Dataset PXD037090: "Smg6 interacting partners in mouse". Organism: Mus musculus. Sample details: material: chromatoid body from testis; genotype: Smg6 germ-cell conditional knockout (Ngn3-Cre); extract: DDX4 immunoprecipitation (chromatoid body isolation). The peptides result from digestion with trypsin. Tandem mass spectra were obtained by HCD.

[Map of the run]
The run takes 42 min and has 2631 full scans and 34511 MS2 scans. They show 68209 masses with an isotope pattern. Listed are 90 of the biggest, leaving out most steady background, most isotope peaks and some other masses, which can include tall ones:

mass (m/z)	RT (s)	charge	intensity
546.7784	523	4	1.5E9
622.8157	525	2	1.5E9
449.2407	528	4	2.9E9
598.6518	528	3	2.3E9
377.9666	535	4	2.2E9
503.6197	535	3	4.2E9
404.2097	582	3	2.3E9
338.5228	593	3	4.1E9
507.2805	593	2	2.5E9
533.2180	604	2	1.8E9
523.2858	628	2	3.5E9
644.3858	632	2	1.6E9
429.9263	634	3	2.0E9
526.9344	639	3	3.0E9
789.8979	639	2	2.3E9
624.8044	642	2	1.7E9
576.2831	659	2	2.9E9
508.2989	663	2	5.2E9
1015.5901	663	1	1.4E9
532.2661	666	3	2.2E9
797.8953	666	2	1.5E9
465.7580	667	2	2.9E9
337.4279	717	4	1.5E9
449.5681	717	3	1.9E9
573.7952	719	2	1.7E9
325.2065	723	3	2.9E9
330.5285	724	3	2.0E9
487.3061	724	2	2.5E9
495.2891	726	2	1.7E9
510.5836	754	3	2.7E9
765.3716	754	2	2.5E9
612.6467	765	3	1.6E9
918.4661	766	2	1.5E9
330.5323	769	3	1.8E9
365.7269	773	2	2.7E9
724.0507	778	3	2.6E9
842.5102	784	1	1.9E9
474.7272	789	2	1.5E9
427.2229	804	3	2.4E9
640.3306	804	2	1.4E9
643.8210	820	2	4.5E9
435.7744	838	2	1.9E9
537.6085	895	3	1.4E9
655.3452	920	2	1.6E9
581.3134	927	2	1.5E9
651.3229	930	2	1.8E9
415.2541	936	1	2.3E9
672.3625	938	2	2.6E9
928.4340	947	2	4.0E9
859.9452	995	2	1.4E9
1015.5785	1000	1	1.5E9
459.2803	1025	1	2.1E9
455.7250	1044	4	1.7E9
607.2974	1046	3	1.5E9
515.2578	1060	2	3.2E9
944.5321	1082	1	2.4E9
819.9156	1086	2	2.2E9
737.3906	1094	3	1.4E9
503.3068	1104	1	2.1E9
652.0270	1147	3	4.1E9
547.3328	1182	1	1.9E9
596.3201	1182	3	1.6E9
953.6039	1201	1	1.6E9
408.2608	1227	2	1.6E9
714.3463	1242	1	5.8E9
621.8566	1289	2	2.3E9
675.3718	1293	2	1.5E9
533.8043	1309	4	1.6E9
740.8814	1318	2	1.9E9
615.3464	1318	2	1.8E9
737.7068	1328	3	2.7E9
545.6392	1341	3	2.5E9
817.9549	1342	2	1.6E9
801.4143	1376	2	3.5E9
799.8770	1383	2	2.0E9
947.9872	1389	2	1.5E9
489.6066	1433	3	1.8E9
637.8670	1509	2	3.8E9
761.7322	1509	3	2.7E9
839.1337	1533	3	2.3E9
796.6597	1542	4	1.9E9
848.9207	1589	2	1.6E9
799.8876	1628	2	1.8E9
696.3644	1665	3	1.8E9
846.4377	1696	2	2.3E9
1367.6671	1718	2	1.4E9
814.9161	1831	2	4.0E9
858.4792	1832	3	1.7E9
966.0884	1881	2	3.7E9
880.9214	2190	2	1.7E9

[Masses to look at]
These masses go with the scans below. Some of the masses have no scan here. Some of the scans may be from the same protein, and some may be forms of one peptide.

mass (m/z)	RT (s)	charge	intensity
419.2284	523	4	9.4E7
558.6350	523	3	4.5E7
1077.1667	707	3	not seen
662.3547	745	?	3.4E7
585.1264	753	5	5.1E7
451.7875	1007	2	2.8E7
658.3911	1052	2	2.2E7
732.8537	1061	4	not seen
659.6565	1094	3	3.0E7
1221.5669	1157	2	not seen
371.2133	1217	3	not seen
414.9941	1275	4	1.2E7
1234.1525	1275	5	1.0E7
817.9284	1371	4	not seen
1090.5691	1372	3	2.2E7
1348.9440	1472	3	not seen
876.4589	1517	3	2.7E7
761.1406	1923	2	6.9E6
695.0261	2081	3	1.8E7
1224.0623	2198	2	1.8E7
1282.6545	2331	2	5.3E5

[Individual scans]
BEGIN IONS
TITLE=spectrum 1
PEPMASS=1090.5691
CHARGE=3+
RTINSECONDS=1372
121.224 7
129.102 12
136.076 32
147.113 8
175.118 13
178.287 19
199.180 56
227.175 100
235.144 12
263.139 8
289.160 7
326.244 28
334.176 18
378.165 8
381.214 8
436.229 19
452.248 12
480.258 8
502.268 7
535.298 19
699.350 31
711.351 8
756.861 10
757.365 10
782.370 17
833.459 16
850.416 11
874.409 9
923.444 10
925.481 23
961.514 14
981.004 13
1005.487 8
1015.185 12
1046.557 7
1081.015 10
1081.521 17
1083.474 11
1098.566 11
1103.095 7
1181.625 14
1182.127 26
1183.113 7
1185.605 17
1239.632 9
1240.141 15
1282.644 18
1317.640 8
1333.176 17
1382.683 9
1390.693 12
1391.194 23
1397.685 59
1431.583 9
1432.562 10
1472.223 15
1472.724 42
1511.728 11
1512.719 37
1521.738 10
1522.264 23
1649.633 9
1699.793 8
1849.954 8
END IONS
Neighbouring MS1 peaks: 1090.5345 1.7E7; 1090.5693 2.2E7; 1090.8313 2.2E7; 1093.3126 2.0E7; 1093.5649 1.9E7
Possible identities:
* LLVYDTSDGTLLQPLKGHKDTVYC(cam)VAYAK via the M+1 peak (very likely, 95%)
Source protein: Intraflagellar transport protein 122 homolog (Ift122, Q6NWV3)
Peak identities:
129.10,y1-H2O
136.08,imm Y
147.11,y1
199.18,a2
227.18,b2
326.24,b3
334.18,internal VAY
378.17,internal VYD
381.21,y3
452.25,y4
711.35,y6
874.41,y7
925.48,y16^2
981.00,y17-NH3^2
1181.63,y21^2
1182.13,y21^2 isotope
1282.64,y23^2
1317.64,y11
1333.18,y24^2
1390.69,y25^2
1391.19,y25^2 isotope
1472.22,y26^2
1472.72,y26^2 isotope
1511.73,y13
1512.72,y13 isotope
1521.74,y27^2
1849.95,y16

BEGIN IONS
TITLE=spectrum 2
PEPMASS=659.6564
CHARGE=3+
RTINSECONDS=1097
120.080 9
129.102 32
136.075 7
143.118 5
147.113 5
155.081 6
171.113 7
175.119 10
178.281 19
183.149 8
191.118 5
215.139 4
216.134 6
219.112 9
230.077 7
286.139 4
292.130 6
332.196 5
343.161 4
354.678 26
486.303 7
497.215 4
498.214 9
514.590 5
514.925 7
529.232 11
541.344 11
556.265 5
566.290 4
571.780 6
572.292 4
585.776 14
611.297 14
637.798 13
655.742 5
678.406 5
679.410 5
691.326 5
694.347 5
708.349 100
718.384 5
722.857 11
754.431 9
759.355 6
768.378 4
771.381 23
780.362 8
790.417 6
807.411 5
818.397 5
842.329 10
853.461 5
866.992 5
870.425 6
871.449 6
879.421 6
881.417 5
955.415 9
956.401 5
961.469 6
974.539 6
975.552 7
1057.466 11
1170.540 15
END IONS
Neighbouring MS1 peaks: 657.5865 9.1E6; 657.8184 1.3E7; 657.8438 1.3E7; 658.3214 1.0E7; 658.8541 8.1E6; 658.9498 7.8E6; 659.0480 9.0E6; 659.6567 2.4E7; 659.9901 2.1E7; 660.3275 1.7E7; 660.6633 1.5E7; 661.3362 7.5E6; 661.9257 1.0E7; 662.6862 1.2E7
Possible identities:
* SKPFHDSEELVPLC(cam)YR (near certain, 99%)
Source protein: Intraflagellar transport protein 122 homolog (Ift122, Q6NWV3)
Peak identities:
120.08,imm F
136.08,imm Y
175.12,y1
216.13,b2
354.68,y5^2
497.22,internal PFHD
498.21,y3
529.23,b9^2
585.78,b10^2
611.30,y4
691.33,y5-NH3
708.35,y5
759.36,y12^2
807.41,y6
881.42,y14^2
1057.47,b9
1170.54,b10

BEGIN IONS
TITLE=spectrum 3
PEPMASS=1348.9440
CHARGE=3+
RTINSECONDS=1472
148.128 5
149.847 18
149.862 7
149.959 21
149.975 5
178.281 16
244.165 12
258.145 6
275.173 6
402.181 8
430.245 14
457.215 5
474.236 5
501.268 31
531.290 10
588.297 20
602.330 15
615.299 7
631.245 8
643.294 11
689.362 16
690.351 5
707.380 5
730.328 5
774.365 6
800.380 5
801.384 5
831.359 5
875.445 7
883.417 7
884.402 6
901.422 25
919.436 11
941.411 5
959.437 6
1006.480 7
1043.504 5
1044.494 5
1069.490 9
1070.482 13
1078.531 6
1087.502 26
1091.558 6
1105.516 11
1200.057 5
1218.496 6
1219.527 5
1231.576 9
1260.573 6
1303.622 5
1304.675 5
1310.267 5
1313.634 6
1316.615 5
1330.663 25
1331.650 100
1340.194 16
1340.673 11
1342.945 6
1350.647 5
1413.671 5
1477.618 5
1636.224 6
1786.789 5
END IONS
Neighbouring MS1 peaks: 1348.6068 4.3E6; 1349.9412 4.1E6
Possible identities:
* YTHNDSIQC(cam)VSYNPVTHQLASC(cam)SSSDFGLWSPEQK via the M+2 peak (very likely, 85%)
Source protein: Intraflagellar transport protein 122 homolog (Ift122, Q6NWV3)
Peak identities:
258.15,y2-NH3
275.17,y2
402.18,b3
501.27,y4
588.30,y5
631.25,b5
774.37,y6
831.36,b7
884.40,y16-H2O^2
941.41,b8-H2O
959.44,b8
1091.56,y9
1200.06,b21-NH3^2
1218.50,b10

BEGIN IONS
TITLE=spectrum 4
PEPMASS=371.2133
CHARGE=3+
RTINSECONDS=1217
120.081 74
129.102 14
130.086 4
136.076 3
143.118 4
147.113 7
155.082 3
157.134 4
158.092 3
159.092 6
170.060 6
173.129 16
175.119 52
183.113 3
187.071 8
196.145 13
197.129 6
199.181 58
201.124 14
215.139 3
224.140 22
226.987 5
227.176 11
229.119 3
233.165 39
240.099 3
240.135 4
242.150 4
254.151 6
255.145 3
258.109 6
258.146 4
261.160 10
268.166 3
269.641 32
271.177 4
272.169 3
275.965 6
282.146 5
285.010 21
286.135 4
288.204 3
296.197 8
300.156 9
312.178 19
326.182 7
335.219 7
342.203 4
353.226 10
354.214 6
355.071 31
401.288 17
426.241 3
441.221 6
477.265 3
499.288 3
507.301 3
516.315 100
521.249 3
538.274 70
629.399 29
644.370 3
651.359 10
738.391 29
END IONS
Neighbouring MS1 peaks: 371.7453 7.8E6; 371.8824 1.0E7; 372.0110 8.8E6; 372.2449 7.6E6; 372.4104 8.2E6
Possible identities:
* FLLSLPEHR (near certain, 99%)
Source protein: 26S proteasome non-ATPase regulatory subunit 6 (Psmd6, Q99JI4)
Peak identities:
120.08,imm F
158.09,y1-NH3
173.13,internal LS-CO
175.12,y1
183.11,internal LS-H2O
199.18,internal LL-CO
201.12,internal LS
227.18,internal LL
233.17,a2
261.16,b2
269.64,y4^2
312.18,y2
326.18,y5^2
426.24,y7^2
441.22,y3
521.25,y4-NH3
538.27,y4
651.36,y5
738.39,y6

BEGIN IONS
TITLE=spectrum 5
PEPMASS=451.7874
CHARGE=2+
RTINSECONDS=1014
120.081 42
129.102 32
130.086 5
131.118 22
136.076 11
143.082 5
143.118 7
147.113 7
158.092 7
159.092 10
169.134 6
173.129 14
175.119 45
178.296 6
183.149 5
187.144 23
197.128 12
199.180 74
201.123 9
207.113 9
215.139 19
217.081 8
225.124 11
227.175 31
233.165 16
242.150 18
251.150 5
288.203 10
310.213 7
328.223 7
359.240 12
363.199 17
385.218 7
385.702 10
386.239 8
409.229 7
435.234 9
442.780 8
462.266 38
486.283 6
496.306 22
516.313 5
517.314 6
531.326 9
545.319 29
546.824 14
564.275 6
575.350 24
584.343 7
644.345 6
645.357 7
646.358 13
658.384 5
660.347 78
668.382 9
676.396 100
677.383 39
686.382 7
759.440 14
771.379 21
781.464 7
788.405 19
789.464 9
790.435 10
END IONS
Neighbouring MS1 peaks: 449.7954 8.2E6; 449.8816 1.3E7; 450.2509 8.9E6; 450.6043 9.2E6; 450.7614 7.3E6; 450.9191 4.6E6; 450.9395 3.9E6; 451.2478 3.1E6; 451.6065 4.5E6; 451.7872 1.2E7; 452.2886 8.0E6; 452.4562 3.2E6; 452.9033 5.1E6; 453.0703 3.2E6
Possible identities:
* LLTLVSTR (very likely, 85%)
Source protein: Bromodomain adjacent to zinc finger domain protein 1A (Baz1a, O88379)
Peak identities:
158.09,y1-NH3
175.12,y1
199.18,a2
227.18,b2
310.21,b3-H2O
328.22,b3
363.20,y3
386.24,y7-H2O^2
442.78,parent-H2O^2
462.27,y4
575.35,y5
658.38,y6-H2O
676.40,y6

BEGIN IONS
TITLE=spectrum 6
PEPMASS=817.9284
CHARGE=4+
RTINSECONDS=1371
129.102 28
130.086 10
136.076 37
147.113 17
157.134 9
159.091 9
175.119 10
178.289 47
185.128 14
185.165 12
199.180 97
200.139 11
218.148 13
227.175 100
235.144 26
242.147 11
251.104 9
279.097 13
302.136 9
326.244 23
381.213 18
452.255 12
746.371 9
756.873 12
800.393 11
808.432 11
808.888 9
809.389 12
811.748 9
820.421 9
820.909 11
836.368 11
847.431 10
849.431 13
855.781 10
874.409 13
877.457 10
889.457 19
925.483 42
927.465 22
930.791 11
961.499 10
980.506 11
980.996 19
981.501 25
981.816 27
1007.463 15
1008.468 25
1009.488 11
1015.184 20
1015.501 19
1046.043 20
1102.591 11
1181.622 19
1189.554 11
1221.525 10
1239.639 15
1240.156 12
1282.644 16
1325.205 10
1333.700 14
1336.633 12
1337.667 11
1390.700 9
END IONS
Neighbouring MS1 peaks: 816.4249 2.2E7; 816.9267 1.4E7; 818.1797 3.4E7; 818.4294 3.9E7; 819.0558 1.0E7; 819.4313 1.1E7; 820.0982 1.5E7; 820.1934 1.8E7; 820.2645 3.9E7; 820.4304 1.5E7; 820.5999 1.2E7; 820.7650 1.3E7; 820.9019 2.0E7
Possible identities:
* LLVYDTSDGTLLQPLKGHKDTVYC(cam)VAYAK (near certain, 99%)
Source protein: Intraflagellar transport protein 122 homolog (Ift122, Q6NWV3)
Peak identities:
129.10,y1-H2O
130.09,y1-NH3
136.08,imm Y
147.11,y1
199.18,a2
200.14,y2-H2O
218.15,y2
227.18,b2
242.15,internal LQ
251.10,internal YD-CO
279.10,internal YD
326.24,b3
381.21,y3
452.26,y4
820.42,y14^2
874.41,y7
925.48,y16^2
927.47,y25^3
980.51,y17-H2O^2
981.00,y17-NH3^2
981.50,y17-NH3^2 isotope
981.82,y26^3
1046.04,y18^2
1102.59,y19^2
1181.62,y21^2
1189.55,y10
1282.64,y23^2
1390.70,y25^2

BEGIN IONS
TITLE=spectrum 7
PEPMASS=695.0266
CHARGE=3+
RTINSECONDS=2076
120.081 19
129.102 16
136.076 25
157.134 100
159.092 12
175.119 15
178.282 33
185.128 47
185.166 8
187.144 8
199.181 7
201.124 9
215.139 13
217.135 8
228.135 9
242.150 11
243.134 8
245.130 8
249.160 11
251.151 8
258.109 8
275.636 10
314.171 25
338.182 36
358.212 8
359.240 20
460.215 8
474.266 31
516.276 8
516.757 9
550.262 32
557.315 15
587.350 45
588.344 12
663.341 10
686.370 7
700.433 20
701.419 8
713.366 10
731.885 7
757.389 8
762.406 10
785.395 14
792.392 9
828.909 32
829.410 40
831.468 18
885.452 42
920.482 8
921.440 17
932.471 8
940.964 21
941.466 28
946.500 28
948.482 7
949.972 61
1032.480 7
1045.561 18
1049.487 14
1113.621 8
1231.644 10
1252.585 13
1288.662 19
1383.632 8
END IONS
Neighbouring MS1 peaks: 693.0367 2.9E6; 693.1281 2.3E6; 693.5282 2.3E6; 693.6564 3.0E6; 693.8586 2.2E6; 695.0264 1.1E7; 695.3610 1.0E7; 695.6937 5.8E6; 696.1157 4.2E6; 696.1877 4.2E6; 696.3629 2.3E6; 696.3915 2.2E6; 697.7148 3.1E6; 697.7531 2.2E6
Possible identities:
* AIEISGSHGWVDMLIDIAR (near certain, 99%)
Source protein: Intraflagellar transport protein 122 homolog (Ift122, Q6NWV3)
Peak identities:
157.13,a2
159.09,imm W
175.12,y1
185.13,b2
201.12,internal IS
215.14,internal IE-CO
217.14,internal ML-CO
243.13,internal IE
245.13,internal ML
314.17,b3
359.24,y3
474.27,y4
587.35,y5
700.43,y6
713.37,y12^2
785.40,y14^2
828.91,y15^2
829.41,y15^2 isotope
831.47,y7
885.45,y16^2
940.96,y17-H2O^2
941.47,y17-NH3^2
946.50,y8
949.97,y17^2
1045.56,y9
1231.64,y10
1252.59,b12
1288.66,y11
1383.63,b13

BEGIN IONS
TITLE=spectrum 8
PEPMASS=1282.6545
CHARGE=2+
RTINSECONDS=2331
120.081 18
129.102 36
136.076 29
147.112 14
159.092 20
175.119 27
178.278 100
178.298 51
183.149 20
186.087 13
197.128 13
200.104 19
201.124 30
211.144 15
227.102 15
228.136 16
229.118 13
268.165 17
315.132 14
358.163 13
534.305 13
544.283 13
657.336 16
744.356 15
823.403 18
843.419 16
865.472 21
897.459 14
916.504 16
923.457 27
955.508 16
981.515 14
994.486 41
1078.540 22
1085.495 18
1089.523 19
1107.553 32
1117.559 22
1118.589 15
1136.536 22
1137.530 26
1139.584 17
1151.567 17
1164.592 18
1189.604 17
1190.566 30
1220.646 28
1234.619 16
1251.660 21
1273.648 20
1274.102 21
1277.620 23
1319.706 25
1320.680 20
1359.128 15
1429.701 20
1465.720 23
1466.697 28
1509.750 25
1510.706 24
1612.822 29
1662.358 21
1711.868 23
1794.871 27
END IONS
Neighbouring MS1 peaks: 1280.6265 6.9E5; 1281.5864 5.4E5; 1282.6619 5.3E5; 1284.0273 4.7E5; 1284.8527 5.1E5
Possible identities:
* LVTVDEIGEVEESADITFATLNAK (toss-up, 60%)
Source protein: Zinc finger protein 638 (Znf638, Q61464), if the peptide is right
Peak identities:
120.08,imm F
129.10,y1-H2O
147.11,y1
201.12,y2-NH3
657.34,b6
865.47,y8
1117.56,y21-NH3^2
1234.62,y12-NH3
1251.66,y12
1273.65,parent-H2O^2
1509.75,y14
1794.87,y17

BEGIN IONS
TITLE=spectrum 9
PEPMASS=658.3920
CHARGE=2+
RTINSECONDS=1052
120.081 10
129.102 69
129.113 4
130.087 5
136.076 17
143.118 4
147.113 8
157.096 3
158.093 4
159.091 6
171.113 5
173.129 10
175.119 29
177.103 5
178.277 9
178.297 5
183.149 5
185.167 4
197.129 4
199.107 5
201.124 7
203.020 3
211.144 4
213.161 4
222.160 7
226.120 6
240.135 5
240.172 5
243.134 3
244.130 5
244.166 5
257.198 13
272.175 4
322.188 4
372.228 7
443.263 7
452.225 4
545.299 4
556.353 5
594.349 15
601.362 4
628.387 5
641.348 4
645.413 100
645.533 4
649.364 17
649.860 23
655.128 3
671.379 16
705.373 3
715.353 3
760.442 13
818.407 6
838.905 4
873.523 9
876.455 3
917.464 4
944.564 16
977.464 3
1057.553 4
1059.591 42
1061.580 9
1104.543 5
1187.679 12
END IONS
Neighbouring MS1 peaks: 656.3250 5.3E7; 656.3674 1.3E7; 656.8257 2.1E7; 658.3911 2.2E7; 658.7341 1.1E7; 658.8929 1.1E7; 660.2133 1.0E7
Possible identities:
* KKDAIDPLLFR (near certain, 99%)
Source protein: Bromodomain adjacent to zinc finger domain protein 1A (Baz1a, O88379)
Peak identities:
120.08,imm F
129.11,imm R
158.09,y1-NH3
175.12,y1
183.15,internal PL-CO
211.14,internal PL
240.17,b2-NH3
244.13,internal KD
257.20,b2
322.19,y2
372.23,b3
443.26,b4
556.35,b5
594.35,y10^2
628.39,y5-NH3
645.41,y5
671.38,b6
760.44,y6
873.52,y7
944.56,y8
1059.59,y9
1187.68,y10

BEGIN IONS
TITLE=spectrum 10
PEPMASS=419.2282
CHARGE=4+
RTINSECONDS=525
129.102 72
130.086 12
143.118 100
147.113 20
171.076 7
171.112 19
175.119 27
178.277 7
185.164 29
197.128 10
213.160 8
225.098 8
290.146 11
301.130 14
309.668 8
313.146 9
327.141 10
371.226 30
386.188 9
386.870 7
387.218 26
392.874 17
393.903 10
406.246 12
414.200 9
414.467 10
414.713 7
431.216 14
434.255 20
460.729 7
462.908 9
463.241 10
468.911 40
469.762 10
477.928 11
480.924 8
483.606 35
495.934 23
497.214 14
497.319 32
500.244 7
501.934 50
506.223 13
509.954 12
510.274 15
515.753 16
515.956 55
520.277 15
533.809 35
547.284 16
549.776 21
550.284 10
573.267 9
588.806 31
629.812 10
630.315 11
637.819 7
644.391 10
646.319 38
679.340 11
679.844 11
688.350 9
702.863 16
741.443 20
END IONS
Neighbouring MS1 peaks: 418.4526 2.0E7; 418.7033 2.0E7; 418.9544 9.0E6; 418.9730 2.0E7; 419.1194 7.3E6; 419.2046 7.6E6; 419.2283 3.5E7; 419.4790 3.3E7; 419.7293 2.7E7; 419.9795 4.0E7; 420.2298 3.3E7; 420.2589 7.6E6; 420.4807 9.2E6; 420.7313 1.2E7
Possible identities:
* GLVLDHGARHPDMKK (very likely, 90%)
Peak identities:
129.10,y1-H2O
130.09,y1-NH3
143.12,a2
147.11,y1
171.11,b2
309.67,y5^2
392.87,y10^3
406.25,y3
431.22,y11^3
468.91,y12^3
501.93,y13^3
520.28,y9^2
588.81,y10^2
646.32,y11^2
702.86,y12^2

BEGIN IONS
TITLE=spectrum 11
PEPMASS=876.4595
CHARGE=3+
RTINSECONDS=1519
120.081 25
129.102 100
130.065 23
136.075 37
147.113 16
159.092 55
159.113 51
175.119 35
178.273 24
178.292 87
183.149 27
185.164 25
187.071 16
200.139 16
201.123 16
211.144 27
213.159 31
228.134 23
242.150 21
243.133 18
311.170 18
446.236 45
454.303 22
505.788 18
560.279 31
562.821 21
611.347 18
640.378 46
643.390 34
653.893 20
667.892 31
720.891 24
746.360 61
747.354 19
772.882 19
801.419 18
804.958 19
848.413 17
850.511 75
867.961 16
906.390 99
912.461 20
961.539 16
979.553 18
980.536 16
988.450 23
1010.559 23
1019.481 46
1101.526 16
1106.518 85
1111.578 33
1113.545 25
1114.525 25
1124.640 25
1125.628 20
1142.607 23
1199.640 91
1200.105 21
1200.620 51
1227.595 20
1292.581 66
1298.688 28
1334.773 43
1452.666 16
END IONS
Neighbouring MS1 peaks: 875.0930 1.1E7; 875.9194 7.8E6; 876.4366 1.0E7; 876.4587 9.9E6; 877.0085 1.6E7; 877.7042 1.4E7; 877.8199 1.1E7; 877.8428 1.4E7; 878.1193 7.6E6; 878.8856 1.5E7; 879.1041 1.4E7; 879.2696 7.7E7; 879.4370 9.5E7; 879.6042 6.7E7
Possible identities:
* VKIERPGGSLSPIWSIC(cam)WNPSSR via the M+1 peak (near certain, 99%)
Source protein: a variant or close relative of Intraflagellar transport protein 122 homolog (Ift122, Q6NWV3)
Peak identities:
159.09,imm W
175.12,y1
211.14,b2-NH3
446.24,y4
560.28,y5
562.82,b11^2
611.35,b12^2
667.89,b13^2
746.36,y6
906.39,y7
1019.48,y8
1106.52,y9
1124.64,b11
1200.11,y21^2
1292.58,y10
1334.77,b13

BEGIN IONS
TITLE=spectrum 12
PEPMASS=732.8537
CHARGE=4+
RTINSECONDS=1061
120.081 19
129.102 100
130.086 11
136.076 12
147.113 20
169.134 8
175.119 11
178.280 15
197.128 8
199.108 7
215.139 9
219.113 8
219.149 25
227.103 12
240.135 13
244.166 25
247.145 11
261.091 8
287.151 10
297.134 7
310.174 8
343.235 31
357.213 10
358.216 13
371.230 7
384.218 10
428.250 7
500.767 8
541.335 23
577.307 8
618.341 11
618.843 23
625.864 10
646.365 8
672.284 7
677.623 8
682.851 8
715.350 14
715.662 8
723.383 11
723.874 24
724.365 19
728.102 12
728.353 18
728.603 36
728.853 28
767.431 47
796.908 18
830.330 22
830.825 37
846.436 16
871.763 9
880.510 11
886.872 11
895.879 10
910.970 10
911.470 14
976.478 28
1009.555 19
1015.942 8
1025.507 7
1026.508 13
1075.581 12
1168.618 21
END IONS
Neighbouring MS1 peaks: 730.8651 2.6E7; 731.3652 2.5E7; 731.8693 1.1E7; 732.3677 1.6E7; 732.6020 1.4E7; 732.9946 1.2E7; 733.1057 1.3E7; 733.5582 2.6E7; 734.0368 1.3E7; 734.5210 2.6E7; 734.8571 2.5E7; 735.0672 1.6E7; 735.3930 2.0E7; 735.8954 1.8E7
Possible identities:
* QWSKPREDMEC(cam)DDLKELPEPTPVK via the M+1 peak (very likely, 90%)
Source protein: Bromodomain adjacent to zinc finger domain protein 1A (Baz1a, O88379)
Peak identities:
129.10,y1-H2O
130.09,y1-NH3
147.11,y1
287.15,a2
297.13,b2-H2O
343.24,y3
357.21,internal DLK
371.23,internal LKE
384.22,y7^2
541.34,y5
625.86,y11^2
715.66,y18^3
728.10,parent-H2O^4
728.35,parent-NH3^4
728.60,parent-NH3^4 isotope
728.85,parent-NH3^4 2nd isotope
767.43,y7
830.33,b13-H2O^2
830.83,b13-NH3^2
871.76,y22^3
880.51,y8
886.87,b14-H2O^2
895.88,b14^2
1009.56,y9
1015.94,b16-NH3^2

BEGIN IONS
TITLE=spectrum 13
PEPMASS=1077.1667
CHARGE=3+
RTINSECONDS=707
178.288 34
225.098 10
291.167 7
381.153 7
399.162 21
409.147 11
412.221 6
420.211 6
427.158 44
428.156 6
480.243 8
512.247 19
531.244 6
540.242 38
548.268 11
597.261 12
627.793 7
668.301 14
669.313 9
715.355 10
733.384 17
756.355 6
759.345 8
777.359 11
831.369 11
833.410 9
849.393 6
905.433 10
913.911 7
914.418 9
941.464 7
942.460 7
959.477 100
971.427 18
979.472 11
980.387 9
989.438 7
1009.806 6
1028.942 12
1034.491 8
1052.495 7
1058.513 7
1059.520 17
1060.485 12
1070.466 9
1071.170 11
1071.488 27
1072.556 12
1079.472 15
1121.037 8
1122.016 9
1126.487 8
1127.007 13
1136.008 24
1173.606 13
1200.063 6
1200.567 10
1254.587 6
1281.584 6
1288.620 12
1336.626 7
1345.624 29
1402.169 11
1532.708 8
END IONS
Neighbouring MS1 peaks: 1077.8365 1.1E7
Possible identities:
* SDSHLGAYSAHKSENLEDDTLPEGKQESGK (near certain, 99%)
Source protein: Zinc finger protein 638 (Znf638, Q61464)
Peak identities:
225.10,internal SH
291.17,y3
399.16,a4
409.15,b4-H2O
412.22,internal PEGK
420.21,y4
427.16,b4
480.24,y9^2
512.25,a5
531.24,y5-NH3
540.24,b5
548.27,y5
597.26,b6
627.79,b12^2
668.30,b7
733.38,y7
831.37,b8
849.39,b16^2
913.91,b17^2
914.42,b17^2 isotope
941.46,y9-H2O
942.46,y9-NH3
959.48,y9
971.43,b18^2
989.44,b10
1009.81,y28^3
1028.94,b19^2
1052.50,y19^2
1070.47,b20-H2O^2
1071.17,parent-H2O^3
1071.49,parent-NH3^3
1072.56,y10
1079.47,b20^2
1121.04,y20^2
1126.49,b11
1127.01,b21-H2O^2
1136.01,b21^2
1173.61,y11
1200.06,y22^2
1200.57,y22^2 isotope
1254.59,b12
1281.58,y23^2
1288.62,y12
1336.63,y25-H2O^2
1345.62,y25^2
1402.17,y26^2
1532.71,y14

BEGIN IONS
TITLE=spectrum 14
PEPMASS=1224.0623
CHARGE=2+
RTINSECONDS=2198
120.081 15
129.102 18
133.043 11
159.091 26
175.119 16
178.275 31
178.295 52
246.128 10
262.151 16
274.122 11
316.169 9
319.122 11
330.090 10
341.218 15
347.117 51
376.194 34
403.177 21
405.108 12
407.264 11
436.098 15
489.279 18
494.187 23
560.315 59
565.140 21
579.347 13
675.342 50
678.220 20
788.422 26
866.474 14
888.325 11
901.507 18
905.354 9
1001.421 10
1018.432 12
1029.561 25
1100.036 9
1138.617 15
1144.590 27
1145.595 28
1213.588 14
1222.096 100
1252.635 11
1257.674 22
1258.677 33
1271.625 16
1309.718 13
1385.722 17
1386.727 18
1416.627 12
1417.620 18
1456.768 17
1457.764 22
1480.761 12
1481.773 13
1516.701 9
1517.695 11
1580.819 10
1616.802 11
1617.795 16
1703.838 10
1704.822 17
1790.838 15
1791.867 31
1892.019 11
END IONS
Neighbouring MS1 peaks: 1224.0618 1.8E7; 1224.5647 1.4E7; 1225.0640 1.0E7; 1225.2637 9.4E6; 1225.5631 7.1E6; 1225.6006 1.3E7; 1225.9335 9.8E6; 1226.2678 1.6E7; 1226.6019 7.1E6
Possible identities:
* WC(cam)FYSSC(cam)AQLDQLIDALNSR (near certain, 99%)
Source protein: Bromodomain adjacent to zinc finger domain protein 1A (Baz1a, O88379)
Peak identities:
120.08,imm F
133.04,imm C(cam)
159.09,imm W
175.12,y1
262.15,y2
319.12,a2
347.12,b2
376.19,y3
489.28,y4
494.19,b3
560.32,y5
675.34,y6
788.42,y7
901.51,y8
1029.56,y9
1144.59,y10
1145.60,y10 isotope
1257.67,y11
1258.68,y11 isotope
1385.72,y12
1386.73,y12 isotope
1456.77,y13
1457.76,y13 isotope
1616.80,y14
1617.80,y14 isotope
1703.84,y15
Probably mixed in: IC(cam)C(cam)DELNLLVPFC(cam)NAETDKATTLQWTTAFLK [z=3] - b2 274.12, y3 407.26, y5 579.35, b5 678.22, y7 866.47, b8 1018.43, y11 1309.72

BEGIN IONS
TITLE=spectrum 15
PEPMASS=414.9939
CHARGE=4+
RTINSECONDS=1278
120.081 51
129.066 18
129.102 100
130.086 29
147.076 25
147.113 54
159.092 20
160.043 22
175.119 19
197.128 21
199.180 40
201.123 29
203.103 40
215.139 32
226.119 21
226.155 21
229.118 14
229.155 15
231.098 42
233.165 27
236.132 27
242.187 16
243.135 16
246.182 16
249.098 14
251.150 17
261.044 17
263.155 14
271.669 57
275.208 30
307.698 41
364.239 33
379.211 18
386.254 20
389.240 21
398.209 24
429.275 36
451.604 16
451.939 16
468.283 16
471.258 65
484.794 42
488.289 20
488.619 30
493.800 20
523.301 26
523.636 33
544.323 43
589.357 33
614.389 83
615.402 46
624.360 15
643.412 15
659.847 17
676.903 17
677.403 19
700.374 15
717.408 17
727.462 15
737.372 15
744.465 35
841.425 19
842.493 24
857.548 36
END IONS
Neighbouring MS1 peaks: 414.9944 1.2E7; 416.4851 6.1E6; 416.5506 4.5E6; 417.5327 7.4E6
Possible identities:
* IKNDVTELENLIKK (near certain, 99%)
Source protein: Swi5-dependent recombination DNA repair protein 1 homolog (Sfr1, Q8BP27)
Peak identities:
129.10,y1-H2O
130.09,y1-NH3
147.11,y1
236.13,b4^2
242.19,b2
275.21,y2
429.28,y7^2
471.26,b4
484.79,y8-H2O^2
493.80,y8^2
544.32,y9^2
744.47,y6
857.55,y7

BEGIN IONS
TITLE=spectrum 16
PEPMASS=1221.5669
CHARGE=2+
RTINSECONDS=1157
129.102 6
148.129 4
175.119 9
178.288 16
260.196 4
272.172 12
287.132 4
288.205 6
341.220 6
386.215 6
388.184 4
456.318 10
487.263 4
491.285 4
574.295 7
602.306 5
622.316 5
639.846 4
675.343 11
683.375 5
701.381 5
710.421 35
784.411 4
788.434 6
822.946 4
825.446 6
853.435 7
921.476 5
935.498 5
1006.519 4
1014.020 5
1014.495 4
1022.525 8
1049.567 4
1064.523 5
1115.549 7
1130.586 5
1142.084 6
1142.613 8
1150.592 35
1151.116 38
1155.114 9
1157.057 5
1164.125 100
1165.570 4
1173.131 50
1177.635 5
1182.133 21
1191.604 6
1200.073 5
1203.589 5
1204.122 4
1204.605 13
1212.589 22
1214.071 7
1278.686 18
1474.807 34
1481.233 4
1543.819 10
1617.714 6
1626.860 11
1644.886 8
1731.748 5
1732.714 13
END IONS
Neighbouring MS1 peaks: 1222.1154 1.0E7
Possible identities:
* ESEMGPAMAEMKPHQLENGLSR (likely, 80%)
Source protein: Cardiac-enriched FHL2-interacting protein (CEFIP, D3Z1D3), if the peptide is right
Peak identities:
175.12,y1
639.85,y11^2
675.34,y6
788.43,y7
1150.59,y10
1157.06,y21^2
1278.69,y11

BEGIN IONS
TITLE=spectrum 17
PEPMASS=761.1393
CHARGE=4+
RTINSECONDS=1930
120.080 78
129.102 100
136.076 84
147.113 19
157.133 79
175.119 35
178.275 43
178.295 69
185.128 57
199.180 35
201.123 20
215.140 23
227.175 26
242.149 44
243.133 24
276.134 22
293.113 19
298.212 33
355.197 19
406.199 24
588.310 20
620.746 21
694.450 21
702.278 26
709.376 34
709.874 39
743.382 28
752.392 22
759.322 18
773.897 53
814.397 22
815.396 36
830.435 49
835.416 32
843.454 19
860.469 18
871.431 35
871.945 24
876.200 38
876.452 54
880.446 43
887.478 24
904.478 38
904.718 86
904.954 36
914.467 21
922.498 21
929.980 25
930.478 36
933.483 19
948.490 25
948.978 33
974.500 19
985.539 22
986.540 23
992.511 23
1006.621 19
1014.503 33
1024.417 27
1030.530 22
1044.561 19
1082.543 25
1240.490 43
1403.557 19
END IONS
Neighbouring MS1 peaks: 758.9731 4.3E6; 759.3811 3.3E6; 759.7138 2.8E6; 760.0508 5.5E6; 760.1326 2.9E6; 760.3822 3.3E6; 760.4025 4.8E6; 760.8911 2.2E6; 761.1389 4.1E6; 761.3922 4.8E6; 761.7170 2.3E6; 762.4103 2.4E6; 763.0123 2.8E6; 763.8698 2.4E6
Possible identities:
* LAIQLPEKILIYELYSEDSTDMHYR via the M+1 peak (very likely, 90%)
Source protein: Intraflagellar transport protein 122 homolog (Ift122, Q6NWV3)
Peak identities:
136.08,imm Y
157.13,a2
175.12,y1
185.13,b2
298.21,b3
355.20,internal PEK
406.20,internal IYE
620.75,y10^2
694.45,internal PEKILI
702.28,y11^2
1006.62,b9
1024.42,y8
1240.49,y10
1403.56,y11

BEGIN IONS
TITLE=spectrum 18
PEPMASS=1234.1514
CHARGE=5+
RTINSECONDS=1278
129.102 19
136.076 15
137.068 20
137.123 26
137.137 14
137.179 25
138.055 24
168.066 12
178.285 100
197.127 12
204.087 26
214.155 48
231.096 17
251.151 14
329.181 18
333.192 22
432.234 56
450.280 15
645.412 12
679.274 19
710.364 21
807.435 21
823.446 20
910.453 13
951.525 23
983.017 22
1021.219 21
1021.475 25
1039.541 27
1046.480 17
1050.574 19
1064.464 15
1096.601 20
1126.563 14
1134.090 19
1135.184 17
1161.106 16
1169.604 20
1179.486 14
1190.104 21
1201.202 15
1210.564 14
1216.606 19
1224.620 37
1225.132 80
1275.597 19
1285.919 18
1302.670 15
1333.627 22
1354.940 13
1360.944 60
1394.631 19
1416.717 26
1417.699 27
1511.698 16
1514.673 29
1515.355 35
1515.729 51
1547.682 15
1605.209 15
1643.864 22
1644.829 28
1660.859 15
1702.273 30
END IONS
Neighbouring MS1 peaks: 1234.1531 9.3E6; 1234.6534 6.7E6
Possible identities: no peptide assigned

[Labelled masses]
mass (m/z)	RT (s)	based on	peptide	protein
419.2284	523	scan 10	GLVLDHGARHPDMKK	-
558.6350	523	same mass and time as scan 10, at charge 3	GLVLDHGARHPDMKK	-
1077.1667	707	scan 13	SDSHLGAYSAHKSENLEDDTLPEGKQESGK	Znf638
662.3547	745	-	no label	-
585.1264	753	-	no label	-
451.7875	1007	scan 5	LLTLVSTR	Baz1a
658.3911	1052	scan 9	KKDAIDPLLFR	Baz1a
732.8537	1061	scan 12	QWSKPREDMEC(cam)DDLKELPEPTPVK via the M+1 peak	Baz1a
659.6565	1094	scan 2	SKPFHDSEELVPLC(cam)YR	Ift122
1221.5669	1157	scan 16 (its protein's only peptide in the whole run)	ESEMGPAMAEMKPHQLENGLSR (uncertain)	CEFIP, if the peptide is right (rests on one peptide)
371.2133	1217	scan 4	FLLSLPEHR	Psmd6
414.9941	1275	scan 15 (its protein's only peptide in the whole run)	IKNDVTELENLIKK	Sfr1 (rests on one peptide)
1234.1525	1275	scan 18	no label	-
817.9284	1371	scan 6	LLVYDTSDGTLLQPLKGHKDTVYC(cam)VAYAK	Ift122
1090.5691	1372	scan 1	LLVYDTSDGTLLQPLKGHKDTVYC(cam)VAYAK via the M+1 peak	Ift122
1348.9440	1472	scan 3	YTHNDSIQC(cam)VSYNPVTHQLASC(cam)SSSDFGLWSPEQK via the M+2 peak	Ift122
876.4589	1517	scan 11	VKIERPGGSLSPIWSIC(cam)WNPSSR via the M+1 peak	a variant or close relative of Ift122
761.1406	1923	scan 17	LAIQLPEKILIYELYSEDSTDMHYR via the M+1 peak	Ift122
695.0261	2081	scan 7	AIEISGSHGWVDMLIDIAR	Ift122
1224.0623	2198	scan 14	WC(cam)FYSSC(cam)AQLDQLIDALNSR	Baz1a
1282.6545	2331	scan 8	LVTVDEIGEVEESADITFATLNAK (uncertain)	Znf638, if the peptide is right

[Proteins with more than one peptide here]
- Scans 1, 2, 3, 6, 7, 11 and 17: 6 peptides of Intraflagellar transport protein 122 homolog (Ift122, Q6NWV3) or of its close relatives.
- Scans 5, 9, 12 and 14: 4 peptides of Bromodomain adjacent to zinc finger domain protein 1A (Baz1a, O88379). These scans cover residues 181-191, 394-417, 625-632 and 894-913 of its 1555 residues.